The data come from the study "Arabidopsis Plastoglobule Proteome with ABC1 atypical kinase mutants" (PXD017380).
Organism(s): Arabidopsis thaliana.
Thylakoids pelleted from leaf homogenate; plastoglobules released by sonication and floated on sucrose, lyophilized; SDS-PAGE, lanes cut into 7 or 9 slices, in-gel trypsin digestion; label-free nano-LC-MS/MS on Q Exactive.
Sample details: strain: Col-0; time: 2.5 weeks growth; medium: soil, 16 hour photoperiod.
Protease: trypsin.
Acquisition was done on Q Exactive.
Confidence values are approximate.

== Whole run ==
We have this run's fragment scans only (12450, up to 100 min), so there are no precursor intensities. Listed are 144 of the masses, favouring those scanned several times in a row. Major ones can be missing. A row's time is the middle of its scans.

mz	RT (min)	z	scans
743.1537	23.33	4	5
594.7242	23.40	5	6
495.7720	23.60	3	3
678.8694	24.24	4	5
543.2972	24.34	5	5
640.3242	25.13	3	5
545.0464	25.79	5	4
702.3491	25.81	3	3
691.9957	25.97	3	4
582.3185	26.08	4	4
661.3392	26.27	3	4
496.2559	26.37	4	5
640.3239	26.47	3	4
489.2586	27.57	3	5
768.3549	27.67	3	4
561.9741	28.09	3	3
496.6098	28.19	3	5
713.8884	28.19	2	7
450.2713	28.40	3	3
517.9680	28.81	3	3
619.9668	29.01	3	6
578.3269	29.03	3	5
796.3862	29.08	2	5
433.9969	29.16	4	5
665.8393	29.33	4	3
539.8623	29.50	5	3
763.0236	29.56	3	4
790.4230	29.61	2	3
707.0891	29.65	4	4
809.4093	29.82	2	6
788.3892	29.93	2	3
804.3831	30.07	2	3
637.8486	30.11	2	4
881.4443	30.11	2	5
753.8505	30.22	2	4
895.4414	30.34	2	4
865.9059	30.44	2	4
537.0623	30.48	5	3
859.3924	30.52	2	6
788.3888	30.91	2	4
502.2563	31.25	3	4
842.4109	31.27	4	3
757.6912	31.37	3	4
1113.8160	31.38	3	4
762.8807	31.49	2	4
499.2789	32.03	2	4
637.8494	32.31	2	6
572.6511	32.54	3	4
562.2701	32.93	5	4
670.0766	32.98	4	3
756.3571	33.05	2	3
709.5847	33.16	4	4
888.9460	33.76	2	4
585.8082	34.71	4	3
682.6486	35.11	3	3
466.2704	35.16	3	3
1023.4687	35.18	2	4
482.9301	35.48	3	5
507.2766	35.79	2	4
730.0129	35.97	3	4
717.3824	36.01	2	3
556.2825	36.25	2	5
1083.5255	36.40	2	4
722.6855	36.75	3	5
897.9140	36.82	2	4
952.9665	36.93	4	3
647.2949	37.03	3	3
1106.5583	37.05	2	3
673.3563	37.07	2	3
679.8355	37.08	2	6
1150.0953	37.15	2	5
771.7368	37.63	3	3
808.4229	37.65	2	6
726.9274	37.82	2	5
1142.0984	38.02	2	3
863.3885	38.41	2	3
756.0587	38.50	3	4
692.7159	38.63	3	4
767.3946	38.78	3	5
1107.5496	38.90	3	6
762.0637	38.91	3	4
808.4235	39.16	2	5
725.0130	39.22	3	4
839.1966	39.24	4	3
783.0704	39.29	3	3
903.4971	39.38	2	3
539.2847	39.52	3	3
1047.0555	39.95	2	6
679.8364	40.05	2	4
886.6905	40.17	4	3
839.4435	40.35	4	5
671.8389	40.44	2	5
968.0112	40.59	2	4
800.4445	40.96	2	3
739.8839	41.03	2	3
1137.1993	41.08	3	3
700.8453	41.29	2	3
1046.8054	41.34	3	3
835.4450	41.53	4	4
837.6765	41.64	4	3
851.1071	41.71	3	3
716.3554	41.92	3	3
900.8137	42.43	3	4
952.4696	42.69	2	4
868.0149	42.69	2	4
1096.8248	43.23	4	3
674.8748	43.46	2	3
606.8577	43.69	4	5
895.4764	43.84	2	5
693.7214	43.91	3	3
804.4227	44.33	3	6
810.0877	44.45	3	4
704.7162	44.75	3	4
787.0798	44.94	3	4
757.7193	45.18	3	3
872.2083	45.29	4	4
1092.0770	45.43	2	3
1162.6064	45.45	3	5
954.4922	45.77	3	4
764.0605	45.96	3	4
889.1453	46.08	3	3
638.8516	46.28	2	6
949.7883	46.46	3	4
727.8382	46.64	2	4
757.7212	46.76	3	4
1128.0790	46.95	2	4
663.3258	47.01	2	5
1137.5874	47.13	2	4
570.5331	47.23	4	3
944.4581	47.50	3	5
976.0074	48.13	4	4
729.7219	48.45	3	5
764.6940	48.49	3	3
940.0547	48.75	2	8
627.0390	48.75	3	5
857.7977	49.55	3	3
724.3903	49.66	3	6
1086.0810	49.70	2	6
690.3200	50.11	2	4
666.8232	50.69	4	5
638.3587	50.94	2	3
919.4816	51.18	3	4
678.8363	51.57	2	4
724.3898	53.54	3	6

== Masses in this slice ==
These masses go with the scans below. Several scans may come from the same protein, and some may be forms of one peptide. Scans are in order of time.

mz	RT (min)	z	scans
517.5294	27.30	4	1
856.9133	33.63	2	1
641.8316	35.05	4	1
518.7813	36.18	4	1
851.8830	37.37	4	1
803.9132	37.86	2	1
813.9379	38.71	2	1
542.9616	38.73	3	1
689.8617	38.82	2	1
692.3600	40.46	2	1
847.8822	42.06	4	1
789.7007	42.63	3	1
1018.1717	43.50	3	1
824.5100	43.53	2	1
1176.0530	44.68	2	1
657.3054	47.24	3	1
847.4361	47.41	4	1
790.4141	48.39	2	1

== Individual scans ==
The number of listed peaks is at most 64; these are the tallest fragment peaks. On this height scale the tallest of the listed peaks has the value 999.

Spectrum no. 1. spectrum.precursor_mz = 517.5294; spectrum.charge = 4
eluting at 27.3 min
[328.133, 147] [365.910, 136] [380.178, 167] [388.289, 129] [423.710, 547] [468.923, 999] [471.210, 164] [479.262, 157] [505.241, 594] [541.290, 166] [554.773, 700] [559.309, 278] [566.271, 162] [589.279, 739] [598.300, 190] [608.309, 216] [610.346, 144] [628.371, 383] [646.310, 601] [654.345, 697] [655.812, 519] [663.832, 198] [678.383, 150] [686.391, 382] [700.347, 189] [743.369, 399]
Labelled peaks: [(388.289, "y3"), (423.710, "b7++"), (479.262, "b4"), (505.241, "b8++"), (554.773, "b9++"), (589.279, "b10-H2O++"), (598.300, "b10++"), (608.309, "b5"), (628.371, "y5-NH3"), (646.310, "b11-H2O++")]
Leading candidate: HELVEHTYVSNLQEIKK (prob. 90%)
From: L-galactono-1,4-lactone dehydrogenase, mitochondrial (GLDH, Q9SU56)

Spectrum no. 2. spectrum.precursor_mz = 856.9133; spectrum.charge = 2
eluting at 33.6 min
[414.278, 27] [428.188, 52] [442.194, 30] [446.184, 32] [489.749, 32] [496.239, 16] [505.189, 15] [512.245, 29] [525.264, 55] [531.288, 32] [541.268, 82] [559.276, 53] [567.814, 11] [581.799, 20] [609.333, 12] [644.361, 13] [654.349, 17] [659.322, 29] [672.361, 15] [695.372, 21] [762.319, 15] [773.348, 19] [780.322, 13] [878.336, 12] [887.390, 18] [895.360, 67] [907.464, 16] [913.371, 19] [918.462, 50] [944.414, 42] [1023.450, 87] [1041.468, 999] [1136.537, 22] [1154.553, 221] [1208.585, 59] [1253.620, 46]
Labelled peaks: [(442.194, "b5-H2O"), (512.245, "y4"), (541.268, "b6-H2O"), (559.276, "b6"), (644.361, "a7"), (654.349, "b7-H2O"), (672.361, "b7"), (773.348, "y6"), (887.390, "y7"), (944.414, "y8"), (1023.450, "y9-H2O"), (1041.468, "y9"), (1136.537, "y10-H2O"), (1154.553, "y10"), (1253.620, "y11")]
Leading candidate: LSDGSVIPGNNFSYDK (prob. 90%)
From: 1,4-alpha-glucan-branching enzyme 2-2, chloroplastic/amyloplastic (SBE2.2, Q9LZS3)

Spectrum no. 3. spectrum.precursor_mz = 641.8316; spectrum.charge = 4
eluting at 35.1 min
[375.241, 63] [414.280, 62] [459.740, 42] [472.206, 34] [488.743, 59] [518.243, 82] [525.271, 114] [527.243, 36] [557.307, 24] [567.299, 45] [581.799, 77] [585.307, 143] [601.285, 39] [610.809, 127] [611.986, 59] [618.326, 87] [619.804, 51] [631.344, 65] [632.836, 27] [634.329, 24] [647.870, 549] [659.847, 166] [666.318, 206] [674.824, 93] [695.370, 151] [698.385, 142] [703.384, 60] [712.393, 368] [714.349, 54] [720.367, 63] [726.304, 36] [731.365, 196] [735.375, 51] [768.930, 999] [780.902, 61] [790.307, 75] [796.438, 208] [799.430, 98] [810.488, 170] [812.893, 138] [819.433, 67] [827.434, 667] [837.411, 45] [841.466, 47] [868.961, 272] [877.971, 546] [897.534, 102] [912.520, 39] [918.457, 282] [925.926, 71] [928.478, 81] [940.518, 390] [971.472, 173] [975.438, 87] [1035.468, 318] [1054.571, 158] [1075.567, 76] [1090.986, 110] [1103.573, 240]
Labelled peaks: [(472.206, "b4"), (518.243, "y9++"), (557.307, "a5"), (567.299, "b5-H2O"), (585.307, "b5"), (666.318, "y12-NH3++"), (674.824, "y12++"), (698.385, "b6"), (731.365, "y13++"), (735.375, "b19+++"), (780.902, "y14-CH4SO++"), (799.430, "a7"), (812.893, "y14++"), (827.434, "b7"), (912.520, "a8"), (940.518, "b8"), (971.472, "y9-CH4SO"), (1035.468, "y9"), (1103.573, "b9")]
Leading candidate: GREEILELYLQGKPM(ox)SEDVDVK (prob. 90%)
From: ATP-dependent zinc metalloprotease FTSH 11, chloroplastic/mitochondrial (FTSH11, Q9FGM0)

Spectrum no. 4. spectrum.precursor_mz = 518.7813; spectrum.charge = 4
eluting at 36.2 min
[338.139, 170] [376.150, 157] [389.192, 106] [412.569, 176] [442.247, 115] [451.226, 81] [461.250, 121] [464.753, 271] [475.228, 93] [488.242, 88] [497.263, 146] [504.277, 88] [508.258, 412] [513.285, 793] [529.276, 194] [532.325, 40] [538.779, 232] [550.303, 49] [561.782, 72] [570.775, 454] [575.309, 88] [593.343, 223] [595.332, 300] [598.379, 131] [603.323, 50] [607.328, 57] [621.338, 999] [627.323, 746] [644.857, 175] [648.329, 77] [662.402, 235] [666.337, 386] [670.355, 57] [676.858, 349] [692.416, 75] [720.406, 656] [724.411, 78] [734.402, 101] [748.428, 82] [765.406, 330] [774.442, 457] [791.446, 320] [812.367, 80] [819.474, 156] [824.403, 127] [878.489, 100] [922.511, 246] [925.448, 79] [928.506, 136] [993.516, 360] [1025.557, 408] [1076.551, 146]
Labelled peaks: [(442.247, "y4"), (451.226, "b4"), (475.228, "int(VLM(ox)D)"), (497.263, "y9++"), (508.258, "b5"), (529.276, "y5"), (538.779, "y10-CH4SO++"), (561.782, "y10-H2O++"), (570.775, "y10++"), (593.343, "a6"), (603.323, "b6-H2O"), (621.338, "b6"), (627.323, "y11++"), (644.857, "y12-CH4SO++"), (648.329, "y6-H2O"), (666.337, "y6"), (676.858, "y12++"), (692.416, "a7"), (720.406, "b7"), (765.406, "y7"), (819.474, "b8"), (878.489, "y8"), (993.516, "y9"), (1076.551, "y10-CH4SO")]
Leading candidate: AHELGLVVLM(ox)DIVHSHASK (prob. 99%)
From: 1,4-alpha-glucan-branching enzyme 2-2, chloroplastic/amyloplastic (SBE2.2, Q9LZS3) (or a close relative)

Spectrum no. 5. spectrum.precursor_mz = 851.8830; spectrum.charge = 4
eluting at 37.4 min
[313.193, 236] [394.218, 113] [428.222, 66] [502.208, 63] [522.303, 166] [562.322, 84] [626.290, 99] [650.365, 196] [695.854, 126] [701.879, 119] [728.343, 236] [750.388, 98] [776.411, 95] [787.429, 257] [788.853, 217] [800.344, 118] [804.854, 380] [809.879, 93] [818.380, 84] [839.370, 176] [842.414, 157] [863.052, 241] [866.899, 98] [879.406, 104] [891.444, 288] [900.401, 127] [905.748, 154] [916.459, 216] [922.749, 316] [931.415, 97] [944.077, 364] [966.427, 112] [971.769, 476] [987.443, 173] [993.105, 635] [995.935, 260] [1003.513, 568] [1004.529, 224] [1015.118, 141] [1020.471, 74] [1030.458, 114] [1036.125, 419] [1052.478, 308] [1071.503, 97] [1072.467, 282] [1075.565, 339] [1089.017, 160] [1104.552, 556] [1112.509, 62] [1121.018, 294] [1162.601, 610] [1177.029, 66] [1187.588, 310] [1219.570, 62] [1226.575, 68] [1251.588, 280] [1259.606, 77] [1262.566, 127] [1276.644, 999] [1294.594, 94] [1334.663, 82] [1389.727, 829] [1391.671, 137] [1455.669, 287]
Labelled peaks: [(394.218, "y6++"), (428.222, "b4"), (522.303, "y4"), (626.290, "y10++"), (650.365, "y5"), (728.343, "y12++"), (787.429, "y6"), (800.344, "b7-H2O"), (809.879, "y13++"), (818.380, "b7"), (839.370, "y20+++"), (863.052, "y21+++"), (866.899, "y14++"), (905.748, "y22+++"), (916.459, "y7"), (931.415, "y15++"), (944.077, "y23+++"), (966.427, "b16-H2O++"), (987.443, "y16-NH3++"), (993.105, "y24+++"), (995.935, "y16++"), (1003.513, "y8"), (1036.125, "y25+++"), (1052.478, "y17++"), (1089.017, "y18-CH4SO++"), (1104.552, "y9"), (1112.509, "y18-NH3++"), (1121.018, "y18++"), (1187.588, "y10-CH4SO"), (1251.588, "y10"), (1334.663, "y11-CH4SO"), (1455.669, "y12")]
Leading candidate: GLQEFDQAM(ox)QHLEENYGFM(ox)TSEHQFISR (prob. 99%)
From: 1,4-alpha-glucan-branching enzyme 2-2, chloroplastic/amyloplastic (SBE2.2, Q9LZS3)

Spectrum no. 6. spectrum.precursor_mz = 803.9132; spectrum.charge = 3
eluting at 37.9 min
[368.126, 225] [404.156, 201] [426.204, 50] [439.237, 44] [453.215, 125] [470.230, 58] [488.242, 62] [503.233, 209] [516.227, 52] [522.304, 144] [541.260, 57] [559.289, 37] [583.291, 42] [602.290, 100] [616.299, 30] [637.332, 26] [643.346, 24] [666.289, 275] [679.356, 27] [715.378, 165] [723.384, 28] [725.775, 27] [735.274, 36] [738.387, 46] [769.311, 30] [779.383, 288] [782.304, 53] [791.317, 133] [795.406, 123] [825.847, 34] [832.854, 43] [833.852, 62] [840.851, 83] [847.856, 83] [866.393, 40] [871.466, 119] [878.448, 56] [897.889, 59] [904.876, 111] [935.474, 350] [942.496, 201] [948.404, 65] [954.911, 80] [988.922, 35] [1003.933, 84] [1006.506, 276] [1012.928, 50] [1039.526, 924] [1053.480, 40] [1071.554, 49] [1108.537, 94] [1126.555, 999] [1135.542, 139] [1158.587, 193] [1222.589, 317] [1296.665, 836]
Labelled peaks: none made
Leading candidate: no peptide assigned

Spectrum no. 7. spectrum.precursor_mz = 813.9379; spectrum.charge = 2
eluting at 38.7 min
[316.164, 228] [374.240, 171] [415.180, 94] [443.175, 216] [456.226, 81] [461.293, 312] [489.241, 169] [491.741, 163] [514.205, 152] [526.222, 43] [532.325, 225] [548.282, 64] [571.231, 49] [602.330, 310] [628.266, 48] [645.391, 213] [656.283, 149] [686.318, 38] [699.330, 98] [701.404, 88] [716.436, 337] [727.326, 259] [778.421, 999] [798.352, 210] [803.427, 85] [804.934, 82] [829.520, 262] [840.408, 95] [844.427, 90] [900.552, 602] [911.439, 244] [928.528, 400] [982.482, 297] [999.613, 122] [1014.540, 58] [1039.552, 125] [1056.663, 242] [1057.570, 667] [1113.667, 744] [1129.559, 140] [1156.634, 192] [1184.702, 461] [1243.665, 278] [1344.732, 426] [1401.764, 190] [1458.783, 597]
Labelled peaks: [(374.240, "y4"), (415.180, "a5"), (443.175, "b5"), (514.205, "b6"), (571.231, "b7"), (645.391, "y7"), (699.330, "a9"), (716.436, "y8"), (727.326, "b9"), (778.421, "y18++"), (798.352, "b10"), (804.934, "prec-H2O++"), (829.520, "y9"), (900.552, "y10"), (911.439, "b11"), (982.482, "b12"), (999.613, "y11"), (1113.667, "y13"), (1184.702, "y14"), (1344.732, "y15"), (1401.764, "y16"), (1458.783, "y17")]
Leading candidate: APGGC(cam)AGGVAIALASLGGK (prob. 99%)
From: Fructokinase-like 2, chloroplastic (FLN2, F4I0K2)
Likely interfering peptide: SEVFSTAADGQTSVEINVLQGER (3+), giving y4 489.241, y5 602.330, y8 928.528, y9 1057.570, y10 1156.634, y11 1243.665

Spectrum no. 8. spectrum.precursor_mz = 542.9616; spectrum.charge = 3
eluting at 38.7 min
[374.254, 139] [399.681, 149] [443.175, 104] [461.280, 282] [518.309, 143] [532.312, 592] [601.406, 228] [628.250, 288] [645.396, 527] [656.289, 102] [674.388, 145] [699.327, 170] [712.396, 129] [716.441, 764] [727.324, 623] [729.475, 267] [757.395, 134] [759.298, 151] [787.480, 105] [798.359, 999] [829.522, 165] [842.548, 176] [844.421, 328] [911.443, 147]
Same neutral mass as scan 7, in a different charge state and at about the same time. The peaks in common include scan 7's b5, b9, b10, b11, y7, y8 and y9.
Labelled peaks: [(443.175, "b5"), (461.280, "y5"), (532.312, "y6"), (628.250, "b8"), (645.396, "y7"), (699.327, "a9"), (716.441, "y8"), (727.324, "b9"), (798.359, "b10"), (829.522, "y9"), (911.443, "b11")]
Leading candidate: APGGC(cam)AGGVAIALASLGGK (prob. 90%)
From: Fructokinase-like 2, chloroplastic (FLN2, F4I0K2)

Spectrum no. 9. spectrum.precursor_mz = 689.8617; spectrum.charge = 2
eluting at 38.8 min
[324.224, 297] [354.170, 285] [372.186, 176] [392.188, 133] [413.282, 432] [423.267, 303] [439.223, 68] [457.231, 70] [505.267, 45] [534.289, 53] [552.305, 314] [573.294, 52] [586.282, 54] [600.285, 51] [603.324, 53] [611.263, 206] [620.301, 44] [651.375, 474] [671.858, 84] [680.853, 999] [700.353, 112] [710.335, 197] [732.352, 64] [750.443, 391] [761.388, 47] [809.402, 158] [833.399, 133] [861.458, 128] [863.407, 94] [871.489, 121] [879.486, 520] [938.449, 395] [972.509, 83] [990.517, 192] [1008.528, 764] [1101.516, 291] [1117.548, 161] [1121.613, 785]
Labelled peaks: [(354.170, "b3-NH3"), (423.267, "y3"), (457.231, "int(EEVV)"), (505.267, "int(VEYL)"), (534.289, "y4-H2O"), (552.305, "y4"), (651.375, "y5"), (680.853, "prec-H2O++"), (710.335, "b6-H2O"), (750.443, "y6"), (809.402, "b7-H2O"), (879.486, "y7"), (938.449, "b8-H2O"), (990.517, "y8-H2O"), (1008.528, "y8"), (1101.516, "b9-H2O"), (1121.613, "y9")]
Leading candidate: QELEEVVEYLK (prob. 99%)
From: ATP-dependent zinc metalloprotease FTSH 11, chloroplastic/mitochondrial (FTSH11, Q9FGM0)

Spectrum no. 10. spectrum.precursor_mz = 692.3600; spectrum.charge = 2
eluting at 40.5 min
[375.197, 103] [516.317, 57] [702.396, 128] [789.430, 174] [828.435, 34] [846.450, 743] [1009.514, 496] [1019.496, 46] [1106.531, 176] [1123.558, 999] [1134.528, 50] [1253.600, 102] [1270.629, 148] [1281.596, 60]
Labelled peaks: [(516.317, "y4"), (702.396, "y5"), (789.430, "y6"), (828.435, "y7-H2O"), (846.450, "y7"), (1009.514, "y8"), (1106.531, "y9-NH3"), (1123.558, "y9"), (1253.600, "y10-NH3"), (1270.629, "y10")]
Leading candidate: LFNYGSWEVLR (prob. 99%)
From: 1,4-alpha-glucan-branching enzyme 2-2, chloroplastic/amyloplastic (SBE2.2, Q9LZS3) (or a close relative)

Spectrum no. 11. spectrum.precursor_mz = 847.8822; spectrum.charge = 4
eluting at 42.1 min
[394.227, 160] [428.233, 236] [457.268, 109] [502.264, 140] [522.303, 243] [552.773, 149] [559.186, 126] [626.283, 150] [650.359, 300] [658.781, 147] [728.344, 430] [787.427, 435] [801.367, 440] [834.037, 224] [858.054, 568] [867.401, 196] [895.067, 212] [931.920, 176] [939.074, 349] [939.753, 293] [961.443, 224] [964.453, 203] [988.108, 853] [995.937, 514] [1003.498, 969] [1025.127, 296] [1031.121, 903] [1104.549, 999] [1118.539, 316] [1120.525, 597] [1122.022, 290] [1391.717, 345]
Relative to scan 5, this peptide measures about 16.00 Da lighter. The peaks in common include scan 5's y4, y5, y6, y8, y9, y10++ and y12++. Moved by the same mass, divided by the ion's charge: scan 5's y20+++ to 834.037.
Labelled peaks: [(522.303, "y4"), (552.773, "y9++"), (626.283, "y10++"), (650.359, "y5"), (728.344, "y12++"), (787.427, "y6"), (801.367, "y13-NH3++"), (834.037, "y20+++"), (995.937, "b17++"), (1003.498, "y8"), (1104.549, "y9")]
Leading candidate: GLQEFDQAMQHLEENYGFM(ox)TSEHQFISR (prob. 90%)
From: 1,4-alpha-glucan-branching enzyme 2-2, chloroplastic/amyloplastic (SBE2.2, Q9LZS3)

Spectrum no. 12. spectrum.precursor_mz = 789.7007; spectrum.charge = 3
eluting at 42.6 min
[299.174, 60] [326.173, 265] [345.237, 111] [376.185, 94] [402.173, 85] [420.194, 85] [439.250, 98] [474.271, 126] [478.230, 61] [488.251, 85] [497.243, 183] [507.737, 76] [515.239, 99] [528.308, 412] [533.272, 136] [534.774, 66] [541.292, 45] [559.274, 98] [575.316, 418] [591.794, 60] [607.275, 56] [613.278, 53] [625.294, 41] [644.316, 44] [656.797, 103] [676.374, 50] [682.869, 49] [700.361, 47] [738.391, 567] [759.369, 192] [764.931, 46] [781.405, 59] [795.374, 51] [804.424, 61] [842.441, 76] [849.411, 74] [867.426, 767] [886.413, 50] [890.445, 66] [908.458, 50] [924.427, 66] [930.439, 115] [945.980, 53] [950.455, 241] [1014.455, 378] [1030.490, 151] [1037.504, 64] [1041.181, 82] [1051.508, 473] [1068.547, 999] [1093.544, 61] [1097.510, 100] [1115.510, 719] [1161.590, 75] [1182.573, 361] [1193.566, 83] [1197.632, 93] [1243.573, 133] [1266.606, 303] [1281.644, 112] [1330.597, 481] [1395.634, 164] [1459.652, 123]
Labelled peaks: [(402.173, "b4-H2O"), (420.194, "b4"), (474.271, "y4"), (507.737, "y8++"), (533.272, "b5"), (575.316, "y5"), (613.278, "y10-H2O++"), (656.797, "y11-H2O++"), (738.391, "y6"), (795.374, "b7"), (849.411, "y7-H2O"), (867.426, "y7"), (890.445, "b8-H2O"), (908.458, "b8"), (1014.455, "y8"), (1037.504, "b9"), (1051.508, "y9-CH4SO"), (1097.510, "y9-H2O"), (1115.510, "y9"), (1243.573, "y10"), (1266.606, "y11-CH4SO"), (1330.597, "y11"), (1459.652, "y12")]
Leading candidate: GFSQIFDLESQTM(ox)EYTEAVR (prob. 99%)
From: 1,4-alpha-glucan-branching enzyme 2-2, chloroplastic/amyloplastic (SBE2.2, Q9LZS3)

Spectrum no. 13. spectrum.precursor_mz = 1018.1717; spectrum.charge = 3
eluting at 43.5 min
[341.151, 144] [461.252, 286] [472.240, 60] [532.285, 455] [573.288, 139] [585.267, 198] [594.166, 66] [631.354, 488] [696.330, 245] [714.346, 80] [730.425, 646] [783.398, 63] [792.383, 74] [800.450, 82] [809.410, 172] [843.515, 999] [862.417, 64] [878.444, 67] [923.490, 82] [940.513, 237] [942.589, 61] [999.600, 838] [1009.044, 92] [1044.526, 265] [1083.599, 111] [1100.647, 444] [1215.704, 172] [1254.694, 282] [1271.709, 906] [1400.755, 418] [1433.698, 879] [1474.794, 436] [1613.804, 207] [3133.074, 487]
Labelled peaks: [(341.151, "b3-H2O"), (461.252, "y4"), (472.240, "b4"), (631.354, "y6"), (696.330, "b6-H2O"), (714.346, "b6"), (730.425, "y7"), (809.410, "b7-H2O"), (843.515, "y8"), (923.490, "b8-NH3"), (940.513, "b8"), (942.589, "y9"), (1083.599, "y11-NH3"), (1100.647, "y11")]
Leading candidate: EQTLNQLLTEM(ox)DGFDSNSAVIVLGATNR (prob. 90%)
From: ATP-dependent zinc metalloprotease FTSH 7, chloroplastic (FTSH7, Q9SD67)

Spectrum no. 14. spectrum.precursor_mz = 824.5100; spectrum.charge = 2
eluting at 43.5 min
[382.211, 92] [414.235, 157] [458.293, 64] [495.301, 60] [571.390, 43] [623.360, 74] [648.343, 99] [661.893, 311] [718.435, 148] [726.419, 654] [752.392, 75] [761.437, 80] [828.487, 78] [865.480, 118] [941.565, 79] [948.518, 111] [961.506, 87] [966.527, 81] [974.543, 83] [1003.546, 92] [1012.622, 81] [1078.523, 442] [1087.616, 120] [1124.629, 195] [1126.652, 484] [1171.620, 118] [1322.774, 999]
Labelled peaks: [(382.211, "int(PVNA)"), (458.293, "y4"), (571.390, "y5"), (661.893, "y12++"), (718.435, "y13++"), (828.487, "y7"), (941.565, "y8"), (1012.622, "y9"), (1126.652, "y10"), (1322.774, "y12")]
Leading candidate: IVLPVNALQELTLPK (prob. 99%)
From: Transmembrane protein (At3g51580, F4J4F8)

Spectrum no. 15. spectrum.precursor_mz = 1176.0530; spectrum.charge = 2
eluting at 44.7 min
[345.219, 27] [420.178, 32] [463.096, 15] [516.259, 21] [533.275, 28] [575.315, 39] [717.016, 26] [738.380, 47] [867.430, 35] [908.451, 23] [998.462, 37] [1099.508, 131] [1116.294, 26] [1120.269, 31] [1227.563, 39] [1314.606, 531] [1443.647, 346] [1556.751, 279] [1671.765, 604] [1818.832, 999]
Compared with scan 12, the neutral mass is about 15.99 Da lighter. The peaks in common include that scan's b5, b8, y5, y6 and y7. Moved by the same mass: scan 12's y8 to 998.462, y9 to 1099.508, y10 to 1227.563, y11 to 1314.606, y12 to 1443.647.
Labelled peaks: [(345.219, "y3"), (533.275, "b5"), (575.315, "y5"), (738.380, "y6"), (867.430, "y7"), (908.451, "b8"), (998.462, "y8"), (1099.508, "y9"), (1227.563, "y10"), (1314.606, "y11"), (1443.647, "y12"), (1556.751, "y13"), (1671.765, "y14"), (1818.832, "y15")]
Leading candidate: GFSQIFDLESQTMEYTEAVR (prob. 99%)
From: 1,4-alpha-glucan-branching enzyme 2-2, chloroplastic/amyloplastic (SBE2.2, Q9LZS3)

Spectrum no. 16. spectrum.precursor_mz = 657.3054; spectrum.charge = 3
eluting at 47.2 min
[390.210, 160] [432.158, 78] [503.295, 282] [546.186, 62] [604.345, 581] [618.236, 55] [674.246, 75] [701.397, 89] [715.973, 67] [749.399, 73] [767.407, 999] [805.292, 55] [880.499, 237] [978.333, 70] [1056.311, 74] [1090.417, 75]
Labelled peaks: [(390.210, "y3"), (432.158, "int(QMGD)"), (503.295, "y4"), (546.186, "b4"), (604.345, "y5"), (674.246, "b5"), (749.399, "y6-H2O"), (767.407, "y6"), (805.292, "b6"), (880.499, "y7"), (1090.417, "b9")]
Leading candidate: DEDWQMGDIIYTLTNR (prob. 99%)
From: 1,4-alpha-glucan-branching enzyme 2-2, chloroplastic/amyloplastic (SBE2.2, Q9LZS3)

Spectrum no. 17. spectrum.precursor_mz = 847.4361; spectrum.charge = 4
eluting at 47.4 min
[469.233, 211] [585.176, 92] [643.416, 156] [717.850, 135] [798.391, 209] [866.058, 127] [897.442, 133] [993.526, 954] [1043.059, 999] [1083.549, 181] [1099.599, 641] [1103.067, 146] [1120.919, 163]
Labelled peaks: [(469.233, "int(EPLE)"), (643.416, "y6"), (993.526, "y18++"), (1043.059, "y19++"), (1099.599, "y20++")]
Leading candidate: DEPLEEISEFLVDNDDVLDKESIVSALKPK (prob. 60%)
From: Fructokinase-like 2, chloroplastic (FLN2, F4I0K2), if the peptide is right

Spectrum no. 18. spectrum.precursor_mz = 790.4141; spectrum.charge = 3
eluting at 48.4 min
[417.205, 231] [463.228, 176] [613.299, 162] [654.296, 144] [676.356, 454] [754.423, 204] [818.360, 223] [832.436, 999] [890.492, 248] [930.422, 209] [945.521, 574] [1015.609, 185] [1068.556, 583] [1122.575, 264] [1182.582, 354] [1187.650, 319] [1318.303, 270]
Labelled peaks: [(676.356, "y6"), (832.436, "b8"), (890.492, "y8"), (945.521, "b9"), (1187.650, "b11")]
Leading candidate: (pyro)-QLHTLANALLEYETLTAEDIK (prob. 90%)
From: ATP-dependent zinc metalloprotease FTSH 11, chloroplastic/mitochondrial (FTSH11, Q9FGM0)

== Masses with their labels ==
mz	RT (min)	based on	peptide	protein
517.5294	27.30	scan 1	HELVEHTYVSNLQEIKK	GLDH
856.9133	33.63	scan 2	LSDGSVIPGNNFSYDK	SBE2.2
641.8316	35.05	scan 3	GREEILELYLQGKPM(ox)SEDVDVK	FTSH11
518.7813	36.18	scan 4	AHELGLVVLM(ox)DIVHSHASK	SBE2.2 (or a close relative)
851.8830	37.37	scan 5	GLQEFDQAM(ox)QHLEENYGFM(ox)TSEHQFISR	SBE2.2
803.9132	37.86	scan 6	unknown	-
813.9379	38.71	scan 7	APGGC(cam)AGGVAIALASLGGK	FLN2
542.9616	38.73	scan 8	APGGC(cam)AGGVAIALASLGGK	FLN2
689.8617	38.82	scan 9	QELEEVVEYLK	FTSH11
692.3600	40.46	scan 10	LFNYGSWEVLR	SBE2.2 (or a close relative)
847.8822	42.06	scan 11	GLQEFDQAMQHLEENYGFM(ox)TSEHQFISR	SBE2.2
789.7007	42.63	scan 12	GFSQIFDLESQTM(ox)EYTEAVR	SBE2.2
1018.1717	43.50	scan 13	EQTLNQLLTEM(ox)DGFDSNSAVIVLGATNR	FTSH7
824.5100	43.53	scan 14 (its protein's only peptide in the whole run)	IVLPVNALQELTLPK	Transmembrane protein (F4J4F8) (rests on one peptide)
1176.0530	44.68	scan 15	GFSQIFDLESQTMEYTEAVR	SBE2.2
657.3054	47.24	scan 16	DEDWQMGDIIYTLTNR	SBE2.2
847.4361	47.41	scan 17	DEPLEEISEFLVDNDDVLDKESIVSALKPK (uncertain)	FLN2, if the peptide is right
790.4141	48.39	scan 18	(pyro)-QLHTLANALLEYETLTAEDIK	FTSH11

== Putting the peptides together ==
- Scans 2, 4, 5, 10, 11, 12, 15 and 16: 6 peptides of 1,4-alpha-glucan-branching enzyme 2-2, chloroplastic/amyloplastic (SBE2.2, Q9LZS3). These scans cover residues 78-97, 370-388, 420-430, 545-560, 651-666 and 683-710 of its 805 residues. 2 of the peptides could also come from a close relative.
- Scans 3, 9 and 18: 3 peptides of ATP-dependent zinc metalloprotease FTSH 11, chloroplastic/mitochondrial (FTSH11, Q9FGM0). These scans cover residues 372-382, 532-553 and 761-781 of its 806 residues.